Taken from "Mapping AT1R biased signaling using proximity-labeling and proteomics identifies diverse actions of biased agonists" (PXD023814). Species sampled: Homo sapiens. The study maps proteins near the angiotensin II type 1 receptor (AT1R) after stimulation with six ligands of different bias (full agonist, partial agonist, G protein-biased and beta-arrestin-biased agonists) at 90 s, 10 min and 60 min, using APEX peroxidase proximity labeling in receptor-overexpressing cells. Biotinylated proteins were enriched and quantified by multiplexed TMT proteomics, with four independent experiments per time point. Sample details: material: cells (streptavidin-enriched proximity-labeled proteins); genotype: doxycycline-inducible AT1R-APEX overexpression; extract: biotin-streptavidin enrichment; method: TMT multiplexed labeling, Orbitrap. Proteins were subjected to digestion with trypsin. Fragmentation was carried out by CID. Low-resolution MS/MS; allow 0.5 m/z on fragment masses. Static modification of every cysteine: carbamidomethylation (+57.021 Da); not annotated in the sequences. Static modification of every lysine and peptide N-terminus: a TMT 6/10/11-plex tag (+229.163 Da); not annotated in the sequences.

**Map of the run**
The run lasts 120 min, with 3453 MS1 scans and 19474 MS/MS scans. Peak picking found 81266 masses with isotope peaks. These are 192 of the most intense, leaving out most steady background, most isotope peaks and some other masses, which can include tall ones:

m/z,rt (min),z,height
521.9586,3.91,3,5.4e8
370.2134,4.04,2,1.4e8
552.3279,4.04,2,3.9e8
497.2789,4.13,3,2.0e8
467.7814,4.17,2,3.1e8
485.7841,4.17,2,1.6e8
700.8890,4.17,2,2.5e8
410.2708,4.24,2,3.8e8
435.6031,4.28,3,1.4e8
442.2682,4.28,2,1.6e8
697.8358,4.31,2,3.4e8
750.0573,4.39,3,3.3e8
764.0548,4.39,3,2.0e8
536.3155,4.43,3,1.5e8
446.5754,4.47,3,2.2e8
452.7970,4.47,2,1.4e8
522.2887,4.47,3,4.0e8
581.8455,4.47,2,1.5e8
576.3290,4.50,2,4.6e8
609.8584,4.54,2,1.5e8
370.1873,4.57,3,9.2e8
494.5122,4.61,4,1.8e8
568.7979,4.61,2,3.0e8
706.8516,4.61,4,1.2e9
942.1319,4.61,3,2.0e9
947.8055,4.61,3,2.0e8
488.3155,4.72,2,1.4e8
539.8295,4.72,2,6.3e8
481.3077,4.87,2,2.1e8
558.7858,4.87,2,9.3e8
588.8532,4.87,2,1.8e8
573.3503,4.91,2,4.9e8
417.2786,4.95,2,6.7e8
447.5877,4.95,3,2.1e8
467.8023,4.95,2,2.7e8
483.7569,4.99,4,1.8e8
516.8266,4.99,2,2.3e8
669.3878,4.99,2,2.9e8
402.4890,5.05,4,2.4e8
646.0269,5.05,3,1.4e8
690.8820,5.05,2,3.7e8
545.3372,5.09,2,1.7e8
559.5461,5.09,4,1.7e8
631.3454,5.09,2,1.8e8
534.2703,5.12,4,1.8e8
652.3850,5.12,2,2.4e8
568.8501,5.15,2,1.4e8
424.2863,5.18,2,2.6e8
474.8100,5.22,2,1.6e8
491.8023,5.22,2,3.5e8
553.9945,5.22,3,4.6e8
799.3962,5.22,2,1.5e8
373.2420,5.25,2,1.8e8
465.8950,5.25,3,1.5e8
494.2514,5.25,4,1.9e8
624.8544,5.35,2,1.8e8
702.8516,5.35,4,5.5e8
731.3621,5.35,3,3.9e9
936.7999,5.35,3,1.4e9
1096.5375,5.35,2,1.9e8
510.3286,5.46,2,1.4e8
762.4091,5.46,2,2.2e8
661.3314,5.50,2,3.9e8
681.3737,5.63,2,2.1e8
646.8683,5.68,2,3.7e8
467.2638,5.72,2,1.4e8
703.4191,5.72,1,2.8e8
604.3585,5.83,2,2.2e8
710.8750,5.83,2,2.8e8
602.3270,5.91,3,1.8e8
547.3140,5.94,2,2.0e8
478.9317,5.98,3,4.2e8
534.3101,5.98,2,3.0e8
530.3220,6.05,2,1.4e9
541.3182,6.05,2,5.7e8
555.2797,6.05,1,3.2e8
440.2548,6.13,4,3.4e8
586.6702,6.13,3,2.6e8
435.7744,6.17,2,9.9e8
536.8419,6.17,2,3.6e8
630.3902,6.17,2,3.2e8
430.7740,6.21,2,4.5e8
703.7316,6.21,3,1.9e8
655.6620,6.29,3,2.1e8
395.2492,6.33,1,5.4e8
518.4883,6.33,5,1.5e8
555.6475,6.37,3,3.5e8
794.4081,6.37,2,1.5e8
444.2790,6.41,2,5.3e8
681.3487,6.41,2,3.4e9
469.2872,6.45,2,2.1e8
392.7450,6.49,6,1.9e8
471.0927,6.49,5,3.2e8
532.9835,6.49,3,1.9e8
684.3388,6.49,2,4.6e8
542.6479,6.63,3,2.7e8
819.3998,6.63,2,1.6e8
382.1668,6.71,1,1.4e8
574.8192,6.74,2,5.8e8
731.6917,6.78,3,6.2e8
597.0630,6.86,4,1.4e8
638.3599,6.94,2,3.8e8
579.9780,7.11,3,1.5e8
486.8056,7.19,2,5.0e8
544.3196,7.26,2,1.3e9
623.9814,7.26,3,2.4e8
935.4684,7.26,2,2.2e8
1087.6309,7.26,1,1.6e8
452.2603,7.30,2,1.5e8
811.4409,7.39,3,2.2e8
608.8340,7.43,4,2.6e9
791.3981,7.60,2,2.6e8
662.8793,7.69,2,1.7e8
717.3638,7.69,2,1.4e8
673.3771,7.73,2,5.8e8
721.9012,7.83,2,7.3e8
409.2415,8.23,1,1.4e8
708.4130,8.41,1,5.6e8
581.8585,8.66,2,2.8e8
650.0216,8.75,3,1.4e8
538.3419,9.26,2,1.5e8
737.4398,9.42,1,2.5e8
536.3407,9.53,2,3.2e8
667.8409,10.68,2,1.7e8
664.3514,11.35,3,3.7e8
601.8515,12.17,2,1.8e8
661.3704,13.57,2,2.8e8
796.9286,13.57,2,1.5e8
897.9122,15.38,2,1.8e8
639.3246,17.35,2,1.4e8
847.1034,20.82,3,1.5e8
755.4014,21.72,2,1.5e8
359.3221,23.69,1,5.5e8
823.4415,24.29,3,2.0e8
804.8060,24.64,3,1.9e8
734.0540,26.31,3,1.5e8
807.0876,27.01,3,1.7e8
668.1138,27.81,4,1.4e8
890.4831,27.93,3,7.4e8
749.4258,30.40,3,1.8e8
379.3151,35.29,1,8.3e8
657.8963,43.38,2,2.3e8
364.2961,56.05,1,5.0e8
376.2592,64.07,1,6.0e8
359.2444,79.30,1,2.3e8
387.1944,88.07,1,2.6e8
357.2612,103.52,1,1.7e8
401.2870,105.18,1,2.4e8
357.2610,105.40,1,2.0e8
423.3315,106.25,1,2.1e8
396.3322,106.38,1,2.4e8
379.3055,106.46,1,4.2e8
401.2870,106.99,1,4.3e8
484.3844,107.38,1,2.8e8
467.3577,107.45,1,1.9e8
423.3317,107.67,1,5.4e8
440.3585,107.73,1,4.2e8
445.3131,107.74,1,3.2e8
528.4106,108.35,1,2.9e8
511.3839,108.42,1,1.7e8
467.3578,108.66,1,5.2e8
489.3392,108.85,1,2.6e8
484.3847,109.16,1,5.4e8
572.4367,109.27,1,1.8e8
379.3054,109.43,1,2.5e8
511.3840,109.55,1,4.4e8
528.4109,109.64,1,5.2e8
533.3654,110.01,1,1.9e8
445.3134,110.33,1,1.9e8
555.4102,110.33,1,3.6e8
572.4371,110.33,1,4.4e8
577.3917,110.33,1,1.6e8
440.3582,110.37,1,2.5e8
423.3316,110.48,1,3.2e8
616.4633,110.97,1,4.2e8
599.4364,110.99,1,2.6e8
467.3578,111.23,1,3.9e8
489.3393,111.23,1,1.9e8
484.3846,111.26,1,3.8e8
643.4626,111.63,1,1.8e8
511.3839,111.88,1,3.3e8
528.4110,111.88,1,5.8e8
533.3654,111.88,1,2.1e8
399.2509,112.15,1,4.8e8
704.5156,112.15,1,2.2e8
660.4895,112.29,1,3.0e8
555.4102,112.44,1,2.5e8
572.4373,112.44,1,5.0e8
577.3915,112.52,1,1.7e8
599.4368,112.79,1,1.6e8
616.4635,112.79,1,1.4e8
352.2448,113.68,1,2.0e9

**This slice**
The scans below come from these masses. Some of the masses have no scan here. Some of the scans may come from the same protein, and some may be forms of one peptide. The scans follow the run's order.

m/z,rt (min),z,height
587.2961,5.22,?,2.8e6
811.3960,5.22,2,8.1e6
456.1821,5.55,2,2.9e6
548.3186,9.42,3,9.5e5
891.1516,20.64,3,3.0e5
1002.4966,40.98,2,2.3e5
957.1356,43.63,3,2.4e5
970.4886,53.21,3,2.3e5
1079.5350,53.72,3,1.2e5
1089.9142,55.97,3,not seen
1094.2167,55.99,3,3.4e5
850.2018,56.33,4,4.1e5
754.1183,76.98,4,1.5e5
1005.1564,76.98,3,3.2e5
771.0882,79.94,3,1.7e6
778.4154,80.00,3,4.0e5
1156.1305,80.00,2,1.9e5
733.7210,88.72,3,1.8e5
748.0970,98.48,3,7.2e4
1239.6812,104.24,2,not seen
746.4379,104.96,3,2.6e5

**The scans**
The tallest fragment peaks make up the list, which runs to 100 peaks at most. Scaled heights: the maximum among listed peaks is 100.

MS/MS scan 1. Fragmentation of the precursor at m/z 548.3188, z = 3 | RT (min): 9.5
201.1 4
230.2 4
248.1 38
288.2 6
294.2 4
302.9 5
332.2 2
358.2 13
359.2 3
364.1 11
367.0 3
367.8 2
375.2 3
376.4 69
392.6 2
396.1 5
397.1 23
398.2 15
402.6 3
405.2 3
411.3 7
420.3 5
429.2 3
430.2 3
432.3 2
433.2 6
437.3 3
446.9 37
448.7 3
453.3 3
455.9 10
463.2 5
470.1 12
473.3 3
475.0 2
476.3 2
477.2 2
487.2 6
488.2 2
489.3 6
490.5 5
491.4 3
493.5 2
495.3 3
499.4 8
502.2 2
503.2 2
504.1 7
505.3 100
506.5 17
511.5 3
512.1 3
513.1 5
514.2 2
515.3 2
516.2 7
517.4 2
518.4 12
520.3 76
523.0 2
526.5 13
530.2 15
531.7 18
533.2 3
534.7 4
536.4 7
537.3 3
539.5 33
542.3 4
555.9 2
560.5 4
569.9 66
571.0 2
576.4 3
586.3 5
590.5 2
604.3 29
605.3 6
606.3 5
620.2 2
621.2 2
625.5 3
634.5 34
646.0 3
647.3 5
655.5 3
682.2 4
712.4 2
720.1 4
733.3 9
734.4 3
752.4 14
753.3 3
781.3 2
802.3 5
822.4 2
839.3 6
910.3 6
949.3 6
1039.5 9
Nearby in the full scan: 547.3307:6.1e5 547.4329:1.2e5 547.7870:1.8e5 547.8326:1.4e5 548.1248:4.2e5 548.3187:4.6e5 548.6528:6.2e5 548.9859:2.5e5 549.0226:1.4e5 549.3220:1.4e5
Shortlist: {"QPPSISAEVEK": 0.99}
From: Dystonin (DST, Q03001)
Annotation:
- y2, 505.3
- y3, 604.3
- y4, 733.3
- b1, 358.2
- b5, 752.4
- b6, 839.3
- b7^2, 455.9
- b8, 1039.5
- b8^2, 520.3
- b9^2, 569.9
- b10^2, 634.5
- y2-18, 487.2
- y1 or b5^2, 376.4
- y2 iso1, 506.5
- y3 iso1, 605.3
- b5 iso1, 753.3

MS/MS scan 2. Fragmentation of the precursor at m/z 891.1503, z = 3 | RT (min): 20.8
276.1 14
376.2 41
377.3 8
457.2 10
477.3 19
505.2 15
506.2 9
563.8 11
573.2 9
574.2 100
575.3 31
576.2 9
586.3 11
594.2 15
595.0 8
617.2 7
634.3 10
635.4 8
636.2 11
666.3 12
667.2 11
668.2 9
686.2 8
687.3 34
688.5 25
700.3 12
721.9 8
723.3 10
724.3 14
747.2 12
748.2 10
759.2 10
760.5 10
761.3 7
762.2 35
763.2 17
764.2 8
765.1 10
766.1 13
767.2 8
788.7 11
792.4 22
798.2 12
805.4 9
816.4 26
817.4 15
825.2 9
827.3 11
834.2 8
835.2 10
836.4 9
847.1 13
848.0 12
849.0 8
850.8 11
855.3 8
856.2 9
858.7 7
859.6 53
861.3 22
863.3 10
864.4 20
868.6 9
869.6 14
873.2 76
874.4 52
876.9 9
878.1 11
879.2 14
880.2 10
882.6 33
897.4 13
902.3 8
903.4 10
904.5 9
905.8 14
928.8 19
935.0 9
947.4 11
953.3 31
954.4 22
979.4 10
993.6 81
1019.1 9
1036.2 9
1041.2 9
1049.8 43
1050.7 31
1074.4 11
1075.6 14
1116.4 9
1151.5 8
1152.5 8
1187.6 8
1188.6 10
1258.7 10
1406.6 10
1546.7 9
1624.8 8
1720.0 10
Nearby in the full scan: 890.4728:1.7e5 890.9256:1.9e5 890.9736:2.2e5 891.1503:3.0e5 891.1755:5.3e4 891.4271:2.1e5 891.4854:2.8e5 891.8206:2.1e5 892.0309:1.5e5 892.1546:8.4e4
Shortlist: {"EFQQPSQITESTIHEIPTK": 0.99}
From: Centrosomal protein of 170 kDa (CEP170, Q5SW79)
Annotation:
- y1, 376.2
- y3, 574.2
- y4, 687.3
- y5, 816.4
- y6, 953.3
- y13^2, 863.3
- b3, 634.3
- b4, 762.2
- b7, 1074.4
- b8, 1187.6
- b14^2, 928.8
- b16^2, 1049.8
- b3-17, 617.2
- y2 or y6^2, 477.3
- b5 or b13^2, 859.6
- y1 iso1, 377.3
- y3 iso1, 575.3
- b4 iso1, 763.2
- y5 iso1, 817.4
- y6 iso1, 954.4

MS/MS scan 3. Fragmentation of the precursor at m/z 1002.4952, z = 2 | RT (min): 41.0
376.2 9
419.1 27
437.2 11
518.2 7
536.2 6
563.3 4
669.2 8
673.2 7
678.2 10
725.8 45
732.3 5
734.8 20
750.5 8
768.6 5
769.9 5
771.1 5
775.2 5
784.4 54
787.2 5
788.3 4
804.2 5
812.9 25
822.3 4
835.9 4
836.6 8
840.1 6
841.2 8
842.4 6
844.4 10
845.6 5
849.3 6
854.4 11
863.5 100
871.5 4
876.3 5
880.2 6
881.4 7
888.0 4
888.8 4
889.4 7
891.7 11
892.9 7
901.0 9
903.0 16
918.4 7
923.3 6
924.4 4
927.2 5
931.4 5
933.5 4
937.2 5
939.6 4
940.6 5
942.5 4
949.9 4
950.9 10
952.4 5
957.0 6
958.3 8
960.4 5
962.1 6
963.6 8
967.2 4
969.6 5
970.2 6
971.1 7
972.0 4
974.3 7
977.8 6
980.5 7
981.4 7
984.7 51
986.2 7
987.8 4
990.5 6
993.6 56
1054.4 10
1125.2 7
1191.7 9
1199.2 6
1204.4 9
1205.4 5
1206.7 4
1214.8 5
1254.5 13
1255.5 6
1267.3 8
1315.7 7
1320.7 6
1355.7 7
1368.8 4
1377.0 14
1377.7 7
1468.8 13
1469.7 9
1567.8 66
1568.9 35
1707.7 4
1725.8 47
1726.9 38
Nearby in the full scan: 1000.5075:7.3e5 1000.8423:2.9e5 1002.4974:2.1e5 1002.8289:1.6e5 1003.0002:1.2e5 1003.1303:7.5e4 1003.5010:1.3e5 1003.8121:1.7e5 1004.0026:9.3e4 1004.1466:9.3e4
Shortlist: {"LNSEYSMAETLVGTPY": 0.99}
From: Serine/threonine-protein kinase Nek9 (NEK9, Q8TD19)
Annotation:
- y4, 437.2
- y5, 536.2
- y7, 750.5
- b4, 673.2
- b7, 1054.4
- b9, 1254.5
- b10, 1355.7
- b11, 1468.8
- b12, 1567.8
- b14, 1725.8
- y4-18, 419.1
- y5-18, 518.2
- y7-18, 732.3
- b14-18, 1707.7
- precursor-18^2, 993.6
- b9 iso1, 1255.5
- b11 iso1, 1469.7
- b12 iso1, 1568.9
- b14 iso1, 1726.9

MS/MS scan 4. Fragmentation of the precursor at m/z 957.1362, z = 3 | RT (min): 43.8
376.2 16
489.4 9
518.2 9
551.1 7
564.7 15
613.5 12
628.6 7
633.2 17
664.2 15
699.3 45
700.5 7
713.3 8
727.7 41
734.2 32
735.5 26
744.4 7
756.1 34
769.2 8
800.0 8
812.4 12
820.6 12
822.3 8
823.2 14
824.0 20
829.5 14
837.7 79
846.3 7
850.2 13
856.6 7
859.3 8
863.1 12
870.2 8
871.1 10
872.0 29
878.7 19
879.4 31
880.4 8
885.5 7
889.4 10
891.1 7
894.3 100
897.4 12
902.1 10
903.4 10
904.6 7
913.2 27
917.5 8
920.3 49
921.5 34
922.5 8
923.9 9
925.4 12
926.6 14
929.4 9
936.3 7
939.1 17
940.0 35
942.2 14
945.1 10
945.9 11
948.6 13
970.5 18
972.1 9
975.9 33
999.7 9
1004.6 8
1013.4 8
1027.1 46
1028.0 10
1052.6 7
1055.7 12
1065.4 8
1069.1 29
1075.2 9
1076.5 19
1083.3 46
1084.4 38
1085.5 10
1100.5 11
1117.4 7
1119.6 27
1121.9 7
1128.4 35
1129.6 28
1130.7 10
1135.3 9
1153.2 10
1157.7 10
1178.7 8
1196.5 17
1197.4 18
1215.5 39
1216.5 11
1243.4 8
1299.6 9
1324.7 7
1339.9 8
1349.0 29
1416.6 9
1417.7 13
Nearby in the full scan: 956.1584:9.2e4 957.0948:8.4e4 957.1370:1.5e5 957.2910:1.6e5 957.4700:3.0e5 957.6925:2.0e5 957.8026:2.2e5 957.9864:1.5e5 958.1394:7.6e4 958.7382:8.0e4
Shortlist: {"HAIAIDYDPVEGYIYWTDDEVR": 0.99}
From: Low-density lipoprotein receptor-related protein 6 (LRP6, O75581)
Annotation:
- y4, 518.2
- y5, 633.2
- y6, 734.2
- y7, 920.3
- y8, 1083.3
- y9, 1196.5
- y11, 1416.6
- y13^2, 823.2
- b3, 551.1
- b5, 735.5
- b7, 1013.4
- b8, 1128.4
- b8^2, 564.7
- b10, 1324.7
- b11^2, 727.7
- b12^2, 756.1
- b13^2, 837.7
- b14^2, 894.3
- b15^2, 975.9
- y8-18, 1065.4
- y7 iso1, 921.5
- y8 iso1, 1084.4
- b8 iso1, 1129.6

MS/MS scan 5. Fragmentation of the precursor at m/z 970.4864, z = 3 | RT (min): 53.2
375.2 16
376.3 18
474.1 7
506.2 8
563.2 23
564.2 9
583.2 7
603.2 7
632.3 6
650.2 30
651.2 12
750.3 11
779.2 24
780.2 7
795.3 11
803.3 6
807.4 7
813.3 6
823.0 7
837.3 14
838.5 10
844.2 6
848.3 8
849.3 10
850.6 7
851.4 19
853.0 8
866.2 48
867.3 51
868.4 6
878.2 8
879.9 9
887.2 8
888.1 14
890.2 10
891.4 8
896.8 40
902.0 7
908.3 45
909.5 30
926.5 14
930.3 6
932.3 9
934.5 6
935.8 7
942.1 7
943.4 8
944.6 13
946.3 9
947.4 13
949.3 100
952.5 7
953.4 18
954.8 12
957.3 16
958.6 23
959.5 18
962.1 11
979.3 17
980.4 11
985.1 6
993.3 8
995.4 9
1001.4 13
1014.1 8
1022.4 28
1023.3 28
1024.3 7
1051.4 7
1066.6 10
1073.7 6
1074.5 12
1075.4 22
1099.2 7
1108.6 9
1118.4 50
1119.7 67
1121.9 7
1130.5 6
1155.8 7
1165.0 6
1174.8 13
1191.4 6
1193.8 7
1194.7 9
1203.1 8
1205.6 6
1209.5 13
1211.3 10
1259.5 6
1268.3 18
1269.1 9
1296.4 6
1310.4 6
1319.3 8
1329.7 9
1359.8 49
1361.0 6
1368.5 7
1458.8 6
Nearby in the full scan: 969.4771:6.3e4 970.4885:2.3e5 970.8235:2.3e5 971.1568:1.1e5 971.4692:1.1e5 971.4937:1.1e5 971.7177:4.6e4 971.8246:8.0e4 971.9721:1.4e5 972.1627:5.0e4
Shortlist: {"IMEFSAPLPLENETEISESGMTVR": 0.99}
From: Centrosomal protein of 170 kDa (CEP170, Q5SW79)
Annotation:
- y3, 375.2
- y4, 506.2
- y5, 563.2
- y6, 650.2
- y7, 779.2
- y8, 866.2
- y9, 979.3
- y10, 1108.6
- y11, 1209.5
- y16^2, 896.8
- y17^2, 953.4
- y18^2, 1001.4
- b2, 474.1
- b3, 603.2
- b4, 750.3
- b5, 837.3
- b6, 908.3
- b8, 1118.4
- b16^2, 1022.4
- b18^2, 1130.5
- b21^2, 1268.3
- y6-18, 632.3
- y8-17, 849.3
- y11-18, 1191.4
- y5 iso1, 564.2
- y6 iso1, 651.2
- y7 iso1, 780.2
- b6 iso1, 909.5
- y9 iso1, 980.4

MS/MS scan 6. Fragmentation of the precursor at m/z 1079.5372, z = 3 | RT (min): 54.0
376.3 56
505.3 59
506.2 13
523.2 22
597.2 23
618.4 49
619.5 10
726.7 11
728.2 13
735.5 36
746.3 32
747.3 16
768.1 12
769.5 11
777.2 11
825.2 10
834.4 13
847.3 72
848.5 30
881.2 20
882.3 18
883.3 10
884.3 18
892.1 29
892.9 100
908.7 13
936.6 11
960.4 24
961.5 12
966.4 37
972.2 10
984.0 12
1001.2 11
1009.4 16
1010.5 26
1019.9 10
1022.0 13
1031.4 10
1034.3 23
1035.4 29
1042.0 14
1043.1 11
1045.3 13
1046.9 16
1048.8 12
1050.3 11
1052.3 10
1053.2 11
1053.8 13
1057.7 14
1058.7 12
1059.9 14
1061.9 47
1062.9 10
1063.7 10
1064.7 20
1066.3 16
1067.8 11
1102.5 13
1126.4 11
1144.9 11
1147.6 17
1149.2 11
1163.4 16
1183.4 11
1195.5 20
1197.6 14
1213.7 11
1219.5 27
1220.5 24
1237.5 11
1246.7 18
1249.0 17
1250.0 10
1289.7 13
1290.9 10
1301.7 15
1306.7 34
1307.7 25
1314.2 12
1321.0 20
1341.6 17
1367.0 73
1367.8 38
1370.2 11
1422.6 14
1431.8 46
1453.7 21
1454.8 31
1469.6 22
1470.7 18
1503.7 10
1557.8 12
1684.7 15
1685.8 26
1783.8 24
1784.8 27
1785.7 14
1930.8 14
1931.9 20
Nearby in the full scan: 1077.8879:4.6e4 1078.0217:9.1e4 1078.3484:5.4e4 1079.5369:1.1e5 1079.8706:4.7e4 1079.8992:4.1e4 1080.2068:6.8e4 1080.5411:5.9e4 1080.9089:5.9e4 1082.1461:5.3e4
Shortlist: {"FEDFLEDSQESQVFSGSDITQLEK": 0.99}
From: Dystonin (DST, Q03001)
Annotation:
- y1, 376.3
- y2, 505.3
- y3, 618.4
- y4, 746.3
- y5, 847.3
- y6, 960.4
- y9, 1219.5
- y10, 1306.7
- y11, 1453.7
- y12^2, 777.2
- b5, 881.2
- b6, 1010.5
- b10, 1469.6
- b10^2, 735.5
- b12, 1684.7
- b13, 1783.8
- b13^2, 892.9
- b14, 1930.8
- b14^2, 966.4
- b15^2, 1009.4
- b19^2, 1195.5
- b22^2, 1367.0
- y7-18, 1057.7
- y3 iso1, 619.5
- y4 iso1, 747.3
- y5 iso1, 848.5
- y6 iso1, 961.5
- y9 iso1, 1220.5
- y10 iso1, 1307.7
- b10 iso1, 1470.7
- b13 iso1, 1784.8

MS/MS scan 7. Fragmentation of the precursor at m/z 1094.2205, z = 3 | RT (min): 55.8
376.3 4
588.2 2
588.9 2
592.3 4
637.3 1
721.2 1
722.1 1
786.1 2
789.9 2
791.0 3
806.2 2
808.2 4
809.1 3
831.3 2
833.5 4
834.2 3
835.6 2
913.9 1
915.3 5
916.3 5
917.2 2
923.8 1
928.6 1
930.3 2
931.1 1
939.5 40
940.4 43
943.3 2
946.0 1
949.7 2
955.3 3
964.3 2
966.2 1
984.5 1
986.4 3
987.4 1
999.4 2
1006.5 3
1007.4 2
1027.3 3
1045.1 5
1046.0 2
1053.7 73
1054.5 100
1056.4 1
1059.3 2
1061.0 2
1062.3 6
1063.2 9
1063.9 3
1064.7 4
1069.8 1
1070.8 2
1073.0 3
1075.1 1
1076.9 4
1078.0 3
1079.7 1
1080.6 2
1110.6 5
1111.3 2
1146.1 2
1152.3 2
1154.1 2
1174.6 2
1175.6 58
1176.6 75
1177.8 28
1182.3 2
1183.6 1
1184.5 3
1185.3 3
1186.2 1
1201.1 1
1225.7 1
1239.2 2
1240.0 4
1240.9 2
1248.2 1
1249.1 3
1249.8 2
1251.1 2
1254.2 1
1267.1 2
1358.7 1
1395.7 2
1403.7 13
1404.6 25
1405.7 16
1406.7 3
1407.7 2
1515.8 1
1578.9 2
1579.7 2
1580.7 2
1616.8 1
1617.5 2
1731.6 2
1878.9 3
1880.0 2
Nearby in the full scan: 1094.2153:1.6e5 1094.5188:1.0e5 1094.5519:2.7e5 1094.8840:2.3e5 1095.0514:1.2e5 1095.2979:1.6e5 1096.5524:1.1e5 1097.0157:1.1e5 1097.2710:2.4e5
Shortlist: {"ELENAEFIPMPDSPSPLSAAFSESEK": 0.99}
From: Serine/threonine-protein kinase Nek9 (NEK9, Q8TD19)
Annotation:
- y1, 376.3
- y3, 592.3
- y5, 808.2
- y6, 955.3
- y9, 1184.5
- y14^2, 833.5
- y16^2, 939.5
- y18^2, 1053.7
- b6, 915.3
- b7, 1062.3
- b8, 1175.6
- b10, 1403.7
- y8-17, 1080.6
- y21-18^2, 1239.2
- y9 iso1, 1185.3

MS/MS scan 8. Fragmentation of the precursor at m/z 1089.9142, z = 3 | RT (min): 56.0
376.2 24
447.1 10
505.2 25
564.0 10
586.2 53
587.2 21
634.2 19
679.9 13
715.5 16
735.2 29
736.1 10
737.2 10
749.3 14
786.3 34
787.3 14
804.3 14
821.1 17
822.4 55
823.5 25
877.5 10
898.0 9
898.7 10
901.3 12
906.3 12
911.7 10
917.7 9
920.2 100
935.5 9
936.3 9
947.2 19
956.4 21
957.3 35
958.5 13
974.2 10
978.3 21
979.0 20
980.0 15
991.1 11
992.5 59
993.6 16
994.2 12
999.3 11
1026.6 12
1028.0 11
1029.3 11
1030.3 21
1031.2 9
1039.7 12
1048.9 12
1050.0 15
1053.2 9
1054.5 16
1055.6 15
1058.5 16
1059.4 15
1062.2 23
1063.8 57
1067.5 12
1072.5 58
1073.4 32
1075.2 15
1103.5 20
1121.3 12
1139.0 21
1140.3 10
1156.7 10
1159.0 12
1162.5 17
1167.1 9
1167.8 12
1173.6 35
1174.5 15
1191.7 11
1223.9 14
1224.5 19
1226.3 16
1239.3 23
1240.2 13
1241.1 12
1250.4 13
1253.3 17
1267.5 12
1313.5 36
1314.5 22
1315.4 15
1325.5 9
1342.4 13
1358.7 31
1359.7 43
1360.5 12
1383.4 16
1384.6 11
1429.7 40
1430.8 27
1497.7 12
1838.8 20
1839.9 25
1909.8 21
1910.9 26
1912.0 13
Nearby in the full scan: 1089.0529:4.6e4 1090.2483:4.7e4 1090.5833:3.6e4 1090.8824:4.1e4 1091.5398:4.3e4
Shortlist: {"NLEPCDNTPIIDNIAPVVAGISTEEK": 0.99}
From: Kinesin heavy chain isoform 5C (KIF5C, O60282)
Annotation:
- y1, 376.2
- y2, 505.2
- y3, 634.2
- y4, 735.2
- y5, 822.4
- y6, 935.5
- y7, 992.5
- y9, 1162.5
- y11, 1358.7
- y11^2, 679.9
- y12, 1429.7
- y12^2, 715.5
- b3, 586.2
- b7, 1072.5
- b8, 1173.6
- b14, 1838.8
- b14^2, 920.2
- b15, 1909.8
- b18^2, 1103.5
- b19^2, 1139.0
- b20^2, 1167.1
- b21^2, 1223.9
- b7-18, 1054.5
- b3 iso1, 587.2
- y4 iso1, 736.1
- y5 iso1, 823.5
- y7 iso1, 993.6
- b7 iso1, 1073.4
- b8 iso1, 1174.5
- y12 iso1, 1430.8
- b14 iso1, 1839.9
- b15 iso1, 1910.9

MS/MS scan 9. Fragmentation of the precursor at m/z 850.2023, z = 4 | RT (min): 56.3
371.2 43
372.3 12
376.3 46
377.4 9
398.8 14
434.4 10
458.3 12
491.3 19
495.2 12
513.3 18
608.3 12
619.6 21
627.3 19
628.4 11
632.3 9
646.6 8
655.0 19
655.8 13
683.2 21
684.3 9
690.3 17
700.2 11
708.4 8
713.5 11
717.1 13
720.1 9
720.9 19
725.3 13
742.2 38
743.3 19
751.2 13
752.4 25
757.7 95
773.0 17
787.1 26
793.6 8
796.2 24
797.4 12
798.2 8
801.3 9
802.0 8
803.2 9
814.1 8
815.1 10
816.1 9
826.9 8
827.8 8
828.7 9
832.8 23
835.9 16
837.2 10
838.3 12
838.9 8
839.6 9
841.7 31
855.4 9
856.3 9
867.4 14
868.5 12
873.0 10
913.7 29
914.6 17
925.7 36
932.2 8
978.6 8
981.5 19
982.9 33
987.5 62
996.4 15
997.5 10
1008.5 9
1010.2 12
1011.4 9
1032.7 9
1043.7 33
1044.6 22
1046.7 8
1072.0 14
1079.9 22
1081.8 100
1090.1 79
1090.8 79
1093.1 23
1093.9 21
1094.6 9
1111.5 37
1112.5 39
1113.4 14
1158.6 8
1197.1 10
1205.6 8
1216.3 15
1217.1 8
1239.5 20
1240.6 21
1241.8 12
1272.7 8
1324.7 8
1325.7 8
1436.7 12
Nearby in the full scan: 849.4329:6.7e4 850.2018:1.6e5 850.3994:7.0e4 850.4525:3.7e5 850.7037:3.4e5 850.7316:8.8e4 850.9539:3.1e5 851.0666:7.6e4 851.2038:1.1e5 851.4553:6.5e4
Shortlist: {"VEPQLAEDQPVHGDIDLVMNLIDNHK": 0.99}
From: Dystonin (DST, Q03001)
Annotation:
- y1, 376.3
- y2, 513.3
- y3, 627.3
- y4, 742.2
- y5, 855.4
- y14^2, 913.7
- y17^2, 1079.9
- b2, 458.3
- b4, 683.2
- b5, 796.2
- b6, 867.4
- b7, 996.4
- b8, 1111.5
- b9, 1239.5
- b14^2, 873.0
- b17^2, 1043.7
- b18^2, 1093.1
- b19^2, 1158.6
- y2-18, 495.2
- y4-17, 725.3
- y1 iso1, 377.4
- b4 iso1, 684.3
- y4 iso1, 743.3
- b5 iso1, 797.4
- b7 iso1, 997.5

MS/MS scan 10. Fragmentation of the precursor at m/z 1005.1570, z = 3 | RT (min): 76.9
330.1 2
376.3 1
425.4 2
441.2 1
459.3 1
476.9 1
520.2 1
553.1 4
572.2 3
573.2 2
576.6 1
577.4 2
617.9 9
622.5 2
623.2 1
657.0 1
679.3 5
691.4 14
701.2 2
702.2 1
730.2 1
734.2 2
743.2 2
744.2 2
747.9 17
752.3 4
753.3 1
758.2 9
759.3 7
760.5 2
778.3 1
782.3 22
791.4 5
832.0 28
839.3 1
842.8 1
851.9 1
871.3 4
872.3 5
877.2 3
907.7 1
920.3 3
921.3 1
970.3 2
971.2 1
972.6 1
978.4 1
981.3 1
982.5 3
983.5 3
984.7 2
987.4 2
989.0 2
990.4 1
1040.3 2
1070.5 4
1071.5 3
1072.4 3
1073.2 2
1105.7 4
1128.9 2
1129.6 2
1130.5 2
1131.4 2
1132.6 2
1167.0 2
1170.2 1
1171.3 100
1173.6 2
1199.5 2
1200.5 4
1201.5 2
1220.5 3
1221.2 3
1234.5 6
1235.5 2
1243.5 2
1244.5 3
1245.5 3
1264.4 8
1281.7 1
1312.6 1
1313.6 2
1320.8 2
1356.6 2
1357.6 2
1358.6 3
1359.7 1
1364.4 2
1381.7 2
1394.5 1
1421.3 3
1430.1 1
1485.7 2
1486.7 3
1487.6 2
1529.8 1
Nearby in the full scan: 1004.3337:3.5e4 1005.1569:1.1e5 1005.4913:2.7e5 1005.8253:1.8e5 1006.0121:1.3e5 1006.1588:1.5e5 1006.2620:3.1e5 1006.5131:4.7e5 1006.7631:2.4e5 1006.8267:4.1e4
Shortlist: {"EYTESMCLLESELEAQLGEFHLR": 0.90}
From: Rho family-interacting cell polarization regulator 1 (RIPOR1, Q6ZS17)
Annotation:
- y4, 572.2
- y5, 701.2
- y6, 758.2
- y7, 871.3
- y9, 1070.5
- b4, 752.3
- b6, 970.3
- b8, 1243.5
- b9, 1356.6
- y8-17, 982.5
- y4 iso1, 573.2
- y5 iso1, 702.2
- b4 iso1, 753.3
- b6 iso1, 971.2
- y8-17 iso1, 983.5
- y9 iso1, 1071.5

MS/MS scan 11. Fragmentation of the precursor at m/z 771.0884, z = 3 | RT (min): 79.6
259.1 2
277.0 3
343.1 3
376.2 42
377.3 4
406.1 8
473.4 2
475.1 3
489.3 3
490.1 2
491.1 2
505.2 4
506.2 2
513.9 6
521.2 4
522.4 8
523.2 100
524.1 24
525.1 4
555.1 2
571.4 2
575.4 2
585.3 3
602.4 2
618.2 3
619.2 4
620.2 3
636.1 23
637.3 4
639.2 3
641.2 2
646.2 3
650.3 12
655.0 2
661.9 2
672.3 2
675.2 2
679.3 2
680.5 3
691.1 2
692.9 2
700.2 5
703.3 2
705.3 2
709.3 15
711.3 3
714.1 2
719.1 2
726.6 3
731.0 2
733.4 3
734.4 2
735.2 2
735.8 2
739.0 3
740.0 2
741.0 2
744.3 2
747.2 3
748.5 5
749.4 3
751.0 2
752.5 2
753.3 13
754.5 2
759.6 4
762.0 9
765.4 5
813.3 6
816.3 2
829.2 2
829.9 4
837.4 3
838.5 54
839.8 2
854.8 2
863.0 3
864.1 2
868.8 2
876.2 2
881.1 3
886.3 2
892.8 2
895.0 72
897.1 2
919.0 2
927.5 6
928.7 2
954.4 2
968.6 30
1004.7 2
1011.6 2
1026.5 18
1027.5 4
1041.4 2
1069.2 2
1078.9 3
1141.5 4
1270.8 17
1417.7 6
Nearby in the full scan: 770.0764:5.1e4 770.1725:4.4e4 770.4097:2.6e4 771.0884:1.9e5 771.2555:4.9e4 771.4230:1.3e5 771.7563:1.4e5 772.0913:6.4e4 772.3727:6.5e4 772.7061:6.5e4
Shortlist: {"ILEDLNVDEFEEIFK": 0.99}
From: Formin-like protein 2 (FMNL2, Q96PY5)
Annotation:
- y1, 376.2
- y2, 523.2
- y4, 765.4
- y6, 1041.4
- y9^2, 692.9
- b1, 343.1
- b3, 585.3
- b5, 813.3
- b6, 927.5
- b7, 1026.5
- b7^2, 513.9
- b8, 1141.5
- b9, 1270.8
- b10, 1417.7
- b10^2, 709.3
- b12^2, 838.5
- b13^2, 895.0
- b14^2, 968.6
- b9^2 or y3, 636.1
- y1 iso1, 377.3
- y2 iso1, 524.1
- b7 iso1, 1027.5

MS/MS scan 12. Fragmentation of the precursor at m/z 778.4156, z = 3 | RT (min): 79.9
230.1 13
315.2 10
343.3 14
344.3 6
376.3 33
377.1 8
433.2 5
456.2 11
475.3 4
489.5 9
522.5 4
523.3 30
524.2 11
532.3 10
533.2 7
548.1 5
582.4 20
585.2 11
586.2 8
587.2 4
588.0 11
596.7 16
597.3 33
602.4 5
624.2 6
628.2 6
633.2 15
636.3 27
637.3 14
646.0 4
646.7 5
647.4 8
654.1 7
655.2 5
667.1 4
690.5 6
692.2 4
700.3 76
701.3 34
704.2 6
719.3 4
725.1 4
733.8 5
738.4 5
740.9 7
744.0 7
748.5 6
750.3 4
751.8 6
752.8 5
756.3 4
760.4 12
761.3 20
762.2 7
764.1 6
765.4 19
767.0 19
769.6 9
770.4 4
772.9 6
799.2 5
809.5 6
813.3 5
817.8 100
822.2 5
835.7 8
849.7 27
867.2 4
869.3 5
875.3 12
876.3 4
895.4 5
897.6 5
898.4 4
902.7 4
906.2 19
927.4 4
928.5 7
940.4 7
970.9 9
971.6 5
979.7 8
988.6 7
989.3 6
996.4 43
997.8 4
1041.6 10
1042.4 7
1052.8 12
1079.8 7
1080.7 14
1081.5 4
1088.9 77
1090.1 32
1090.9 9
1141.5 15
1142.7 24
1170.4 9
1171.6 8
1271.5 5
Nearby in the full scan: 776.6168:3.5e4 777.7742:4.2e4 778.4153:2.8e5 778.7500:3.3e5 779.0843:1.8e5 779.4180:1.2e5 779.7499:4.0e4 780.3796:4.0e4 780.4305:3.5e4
Compared with scan 11, the neutral mass is about 21.98 Da heavier. The peaks in common include scan 11's b1, b3, b6, b8, y1, y2 and y4. Moved by the same mass, divided by the ion's charge: that scan's b12^2 to 849.7, b13^2 to 906.2.
Shortlist: {"ILEDLNVDEFEEIFK with a sodium ion in place of a proton (+21.982 Da) (unlocalised)": 0.90}
From: Formin-like protein 2 (FMNL2, Q96PY5)
Annotation:
- y1, 376.3
- y2, 523.3
- y3, 636.3
- y4, 765.4
- y6^2, 532.3
- y7^2, 596.7
- y10^2, 761.3
- y11^2, 817.8
- y12^2, 875.3
- y14^2, 996.4
- b1, 343.3
- b2, 456.2
- b3, 585.2
- b4, 700.3
- b6, 927.4
- b8, 1141.5
- b12^2, 849.7
- b13^2, 906.2
- a1, 315.2
- y1 iso1, 377.1
- y2 iso1, 524.2
- y3 iso1, 637.3
- b4 iso1, 701.3

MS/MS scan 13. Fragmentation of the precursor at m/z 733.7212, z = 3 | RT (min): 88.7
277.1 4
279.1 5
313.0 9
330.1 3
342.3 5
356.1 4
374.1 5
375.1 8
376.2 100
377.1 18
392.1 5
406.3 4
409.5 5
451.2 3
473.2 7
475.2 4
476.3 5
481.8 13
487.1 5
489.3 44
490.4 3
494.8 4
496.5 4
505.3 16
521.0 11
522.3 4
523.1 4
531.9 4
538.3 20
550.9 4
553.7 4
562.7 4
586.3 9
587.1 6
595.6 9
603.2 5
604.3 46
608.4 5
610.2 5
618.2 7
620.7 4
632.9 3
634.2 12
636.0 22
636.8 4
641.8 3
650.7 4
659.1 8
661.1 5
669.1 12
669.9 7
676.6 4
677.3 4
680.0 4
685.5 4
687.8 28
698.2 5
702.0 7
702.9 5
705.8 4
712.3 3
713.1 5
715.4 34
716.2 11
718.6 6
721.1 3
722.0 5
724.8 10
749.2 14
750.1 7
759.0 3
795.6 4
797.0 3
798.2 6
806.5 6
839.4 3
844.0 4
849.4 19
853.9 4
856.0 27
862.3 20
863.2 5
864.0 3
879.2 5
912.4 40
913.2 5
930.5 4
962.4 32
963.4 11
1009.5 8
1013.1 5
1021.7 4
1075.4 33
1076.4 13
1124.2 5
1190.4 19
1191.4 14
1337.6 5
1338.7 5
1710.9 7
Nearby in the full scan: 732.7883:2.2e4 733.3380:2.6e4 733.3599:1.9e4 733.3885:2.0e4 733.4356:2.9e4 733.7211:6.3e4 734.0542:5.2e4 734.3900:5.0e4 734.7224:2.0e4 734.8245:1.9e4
Shortlist: {"DLEDFLLDFEEDLK": 0.99}
From: Leucine-rich repeat-containing G-protein coupled receptor 5 (LGR5, O75473)
Annotation:
- y1, 376.2
- y2, 489.3
- y3, 604.3
- y5, 862.3
- y6, 1009.5
- y6^2, 505.3
- y7^2, 562.7
- y10^2, 749.2
- b5, 849.4
- b6, 962.4
- b6^2, 481.8
- b7, 1075.4
- b7^2, 538.3
- b8, 1190.4
- b8^2, 595.6
- b9, 1337.6
- b9^2, 669.1
- b12^2, 856.0
- b13^2, 912.4
- y3-18, 586.3
- y4-18, 715.4
- b10-18^2, 724.8
- y1 iso1, 377.1
- y2 iso1, 490.4
- y5 iso1, 863.2
- b6 iso1, 963.4
- b7 iso1, 1076.4
- b8 iso1, 1191.4
- b9 iso1, 1338.7

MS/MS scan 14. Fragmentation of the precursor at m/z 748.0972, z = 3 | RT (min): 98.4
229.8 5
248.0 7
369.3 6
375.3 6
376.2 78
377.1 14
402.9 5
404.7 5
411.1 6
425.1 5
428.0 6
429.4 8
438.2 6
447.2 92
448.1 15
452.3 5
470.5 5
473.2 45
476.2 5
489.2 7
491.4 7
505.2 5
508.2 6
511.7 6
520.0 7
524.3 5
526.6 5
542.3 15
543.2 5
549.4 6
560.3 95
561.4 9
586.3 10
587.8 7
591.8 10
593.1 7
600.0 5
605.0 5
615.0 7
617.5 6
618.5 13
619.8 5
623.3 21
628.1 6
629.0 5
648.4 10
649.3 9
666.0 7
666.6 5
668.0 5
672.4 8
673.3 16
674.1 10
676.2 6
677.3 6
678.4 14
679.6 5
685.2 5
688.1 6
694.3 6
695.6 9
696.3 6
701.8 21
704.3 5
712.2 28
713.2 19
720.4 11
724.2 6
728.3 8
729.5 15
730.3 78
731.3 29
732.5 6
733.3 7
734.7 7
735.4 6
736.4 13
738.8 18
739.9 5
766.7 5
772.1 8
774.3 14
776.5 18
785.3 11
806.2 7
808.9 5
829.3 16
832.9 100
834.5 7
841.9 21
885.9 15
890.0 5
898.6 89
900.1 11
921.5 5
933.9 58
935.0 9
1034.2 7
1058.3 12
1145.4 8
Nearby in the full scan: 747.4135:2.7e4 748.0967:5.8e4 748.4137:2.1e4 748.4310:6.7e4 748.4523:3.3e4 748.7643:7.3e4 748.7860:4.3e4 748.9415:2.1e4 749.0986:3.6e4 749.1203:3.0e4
Shortlist: {"YMNCFLSPLLTLLAK": 0.99}
From: Autophagy-related protein 9A (ATG9A, Q7Z3C6)
Annotation:
- y1, 376.2
- y2, 447.2
- y3, 560.3
- y4, 673.3
- y5, 774.3
- y8^2, 549.4
- b5^2, 473.2
- b6, 1058.3
- b7, 1145.4
- b9^2, 678.4
- b11^2, 785.3
- b12^2, 841.9
- b13^2, 898.6
- b14^2, 933.9
- y3-18, 542.3
- b11-18^2, 776.5
- b12-18^2, 832.9
- y1 iso1, 377.1
- y2 iso1, 448.1
- y3 iso1, 561.4

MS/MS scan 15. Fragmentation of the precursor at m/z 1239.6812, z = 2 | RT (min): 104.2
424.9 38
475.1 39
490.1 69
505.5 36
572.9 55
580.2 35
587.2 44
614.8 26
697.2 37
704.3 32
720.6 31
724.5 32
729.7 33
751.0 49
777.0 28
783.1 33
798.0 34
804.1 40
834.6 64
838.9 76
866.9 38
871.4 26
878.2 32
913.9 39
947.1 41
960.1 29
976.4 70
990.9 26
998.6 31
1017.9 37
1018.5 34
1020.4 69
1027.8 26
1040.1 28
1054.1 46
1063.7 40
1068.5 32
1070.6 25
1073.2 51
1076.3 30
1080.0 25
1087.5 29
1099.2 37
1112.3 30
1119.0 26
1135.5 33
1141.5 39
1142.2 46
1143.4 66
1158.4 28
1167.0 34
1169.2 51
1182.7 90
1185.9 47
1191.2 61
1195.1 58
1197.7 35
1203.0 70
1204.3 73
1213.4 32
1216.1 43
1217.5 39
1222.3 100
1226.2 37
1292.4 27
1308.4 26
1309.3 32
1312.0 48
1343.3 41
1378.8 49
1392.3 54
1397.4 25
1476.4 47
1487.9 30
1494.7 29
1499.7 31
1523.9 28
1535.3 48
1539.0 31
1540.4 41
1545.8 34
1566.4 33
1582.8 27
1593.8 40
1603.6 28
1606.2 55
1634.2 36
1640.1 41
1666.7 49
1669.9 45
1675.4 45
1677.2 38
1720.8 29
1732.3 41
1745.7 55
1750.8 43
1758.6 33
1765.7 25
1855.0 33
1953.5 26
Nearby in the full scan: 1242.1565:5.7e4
Shortlist: not identified

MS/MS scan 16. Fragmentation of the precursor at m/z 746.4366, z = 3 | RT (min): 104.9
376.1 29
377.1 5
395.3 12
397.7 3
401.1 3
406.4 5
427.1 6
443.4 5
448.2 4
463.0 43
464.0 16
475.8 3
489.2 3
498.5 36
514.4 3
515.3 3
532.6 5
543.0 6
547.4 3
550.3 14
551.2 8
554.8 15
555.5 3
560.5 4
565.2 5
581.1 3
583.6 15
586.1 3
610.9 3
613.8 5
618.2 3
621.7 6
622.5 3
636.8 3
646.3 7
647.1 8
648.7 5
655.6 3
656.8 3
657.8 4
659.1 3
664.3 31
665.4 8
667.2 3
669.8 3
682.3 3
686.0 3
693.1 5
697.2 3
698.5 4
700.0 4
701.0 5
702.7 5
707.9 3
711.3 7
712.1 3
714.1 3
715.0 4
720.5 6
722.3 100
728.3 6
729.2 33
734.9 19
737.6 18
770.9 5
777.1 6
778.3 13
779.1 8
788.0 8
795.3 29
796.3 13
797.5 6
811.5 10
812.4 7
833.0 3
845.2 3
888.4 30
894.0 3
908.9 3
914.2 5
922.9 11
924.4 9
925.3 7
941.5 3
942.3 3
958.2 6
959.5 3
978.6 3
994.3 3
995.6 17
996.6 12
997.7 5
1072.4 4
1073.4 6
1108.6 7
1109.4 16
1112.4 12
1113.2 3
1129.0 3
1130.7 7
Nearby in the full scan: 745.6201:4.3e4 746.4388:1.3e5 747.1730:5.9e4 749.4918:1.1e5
Shortlist: {"ILEIILALGNYMNSSK": 0.99}
From: Formin-like protein 2 (FMNL2, Q96PY5)
Annotation:
- y1, 376.1
- y3, 550.3
- y4, 664.3
- y5, 795.3
- y7, 1072.4
- b5, 811.5
- b7, 995.6
- b7^2, 498.5
- b8, 1108.6
- b8^2, 554.8
- b9^2, 583.6
- b11^2, 722.3
- b14^2, 888.4
- y4-18, 646.3
- y8-17, 1112.4
- y2 or b6^2, 463.0
- y5-17 or b12-18^2, 778.3
- y1 iso1, 377.1
- y4 iso1, 665.4
- y5 iso1, 796.3
- b5 iso1, 812.4
- b7 iso1, 996.6

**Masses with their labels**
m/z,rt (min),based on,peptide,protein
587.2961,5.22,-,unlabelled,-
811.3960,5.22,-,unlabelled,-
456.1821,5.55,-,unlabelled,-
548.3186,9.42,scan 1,QPPSISAEVEK,DST
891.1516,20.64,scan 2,EFQQPSQITESTIHEIPTK,CEP170
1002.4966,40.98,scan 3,LNSEYSMAETLVGTPY,NEK9
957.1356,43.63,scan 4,HAIAIDYDPVEGYIYWTDDEVR,LRP6
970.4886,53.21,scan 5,IMEFSAPLPLENETEISESGMTVR,CEP170
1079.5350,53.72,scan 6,FEDFLEDSQESQVFSGSDITQLEK,DST
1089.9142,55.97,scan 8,NLEPCDNTPIIDNIAPVVAGISTEEK,KIF5C
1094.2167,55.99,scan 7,ELENAEFIPMPDSPSPLSAAFSESEK,NEK9
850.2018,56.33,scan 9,VEPQLAEDQPVHGDIDLVMNLIDNHK,DST
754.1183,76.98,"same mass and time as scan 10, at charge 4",EYTESMCLLESELEAQLGEFHLR,RIPOR1
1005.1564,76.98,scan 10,EYTESMCLLESELEAQLGEFHLR,RIPOR1
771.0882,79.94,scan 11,ILEDLNVDEFEEIFK,FMNL2
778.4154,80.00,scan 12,ILEDLNVDEFEEIFK with a sodium ion in place of a proton (+21.982 Da); the site is not settled,FMNL2
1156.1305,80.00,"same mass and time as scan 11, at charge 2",ILEDLNVDEFEEIFK,FMNL2
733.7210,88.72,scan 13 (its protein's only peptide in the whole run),DLEDFLLDFEEDLK,LGR5 (rests on one peptide)
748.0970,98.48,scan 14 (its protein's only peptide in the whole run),YMNCFLSPLLTLLAK,ATG9A (rests on one peptide)
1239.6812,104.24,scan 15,unlabelled,-
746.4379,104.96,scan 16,ILEIILALGNYMNSSK,FMNL2

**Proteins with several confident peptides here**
- Scans 1, 6 and 9: 3 peptides of Dystonin (DST, Q03001). These scans cover residues 1016-1039, 6070-6080 and 6833-6858 of its 7570 residues.
- Scans 2 and 5: 2 peptides of Centrosomal protein of 170 kDa (CEP170, Q5SW79). These scans cover residues 247-265 and 603-626 of its 1584 residues.
- Scans 3 and 7: 2 peptides of Serine/threonine-protein kinase Nek9 (NEK9, Q8TD19). These scans cover residues 201-216 and 815-840 of its 979 residues.
- Scans 11, 12 and 16: 2 peptides of Formin-like protein 2 (FMNL2, Q96PY5). These scans cover residues 652-666 and 821-836 of its 1086 residues.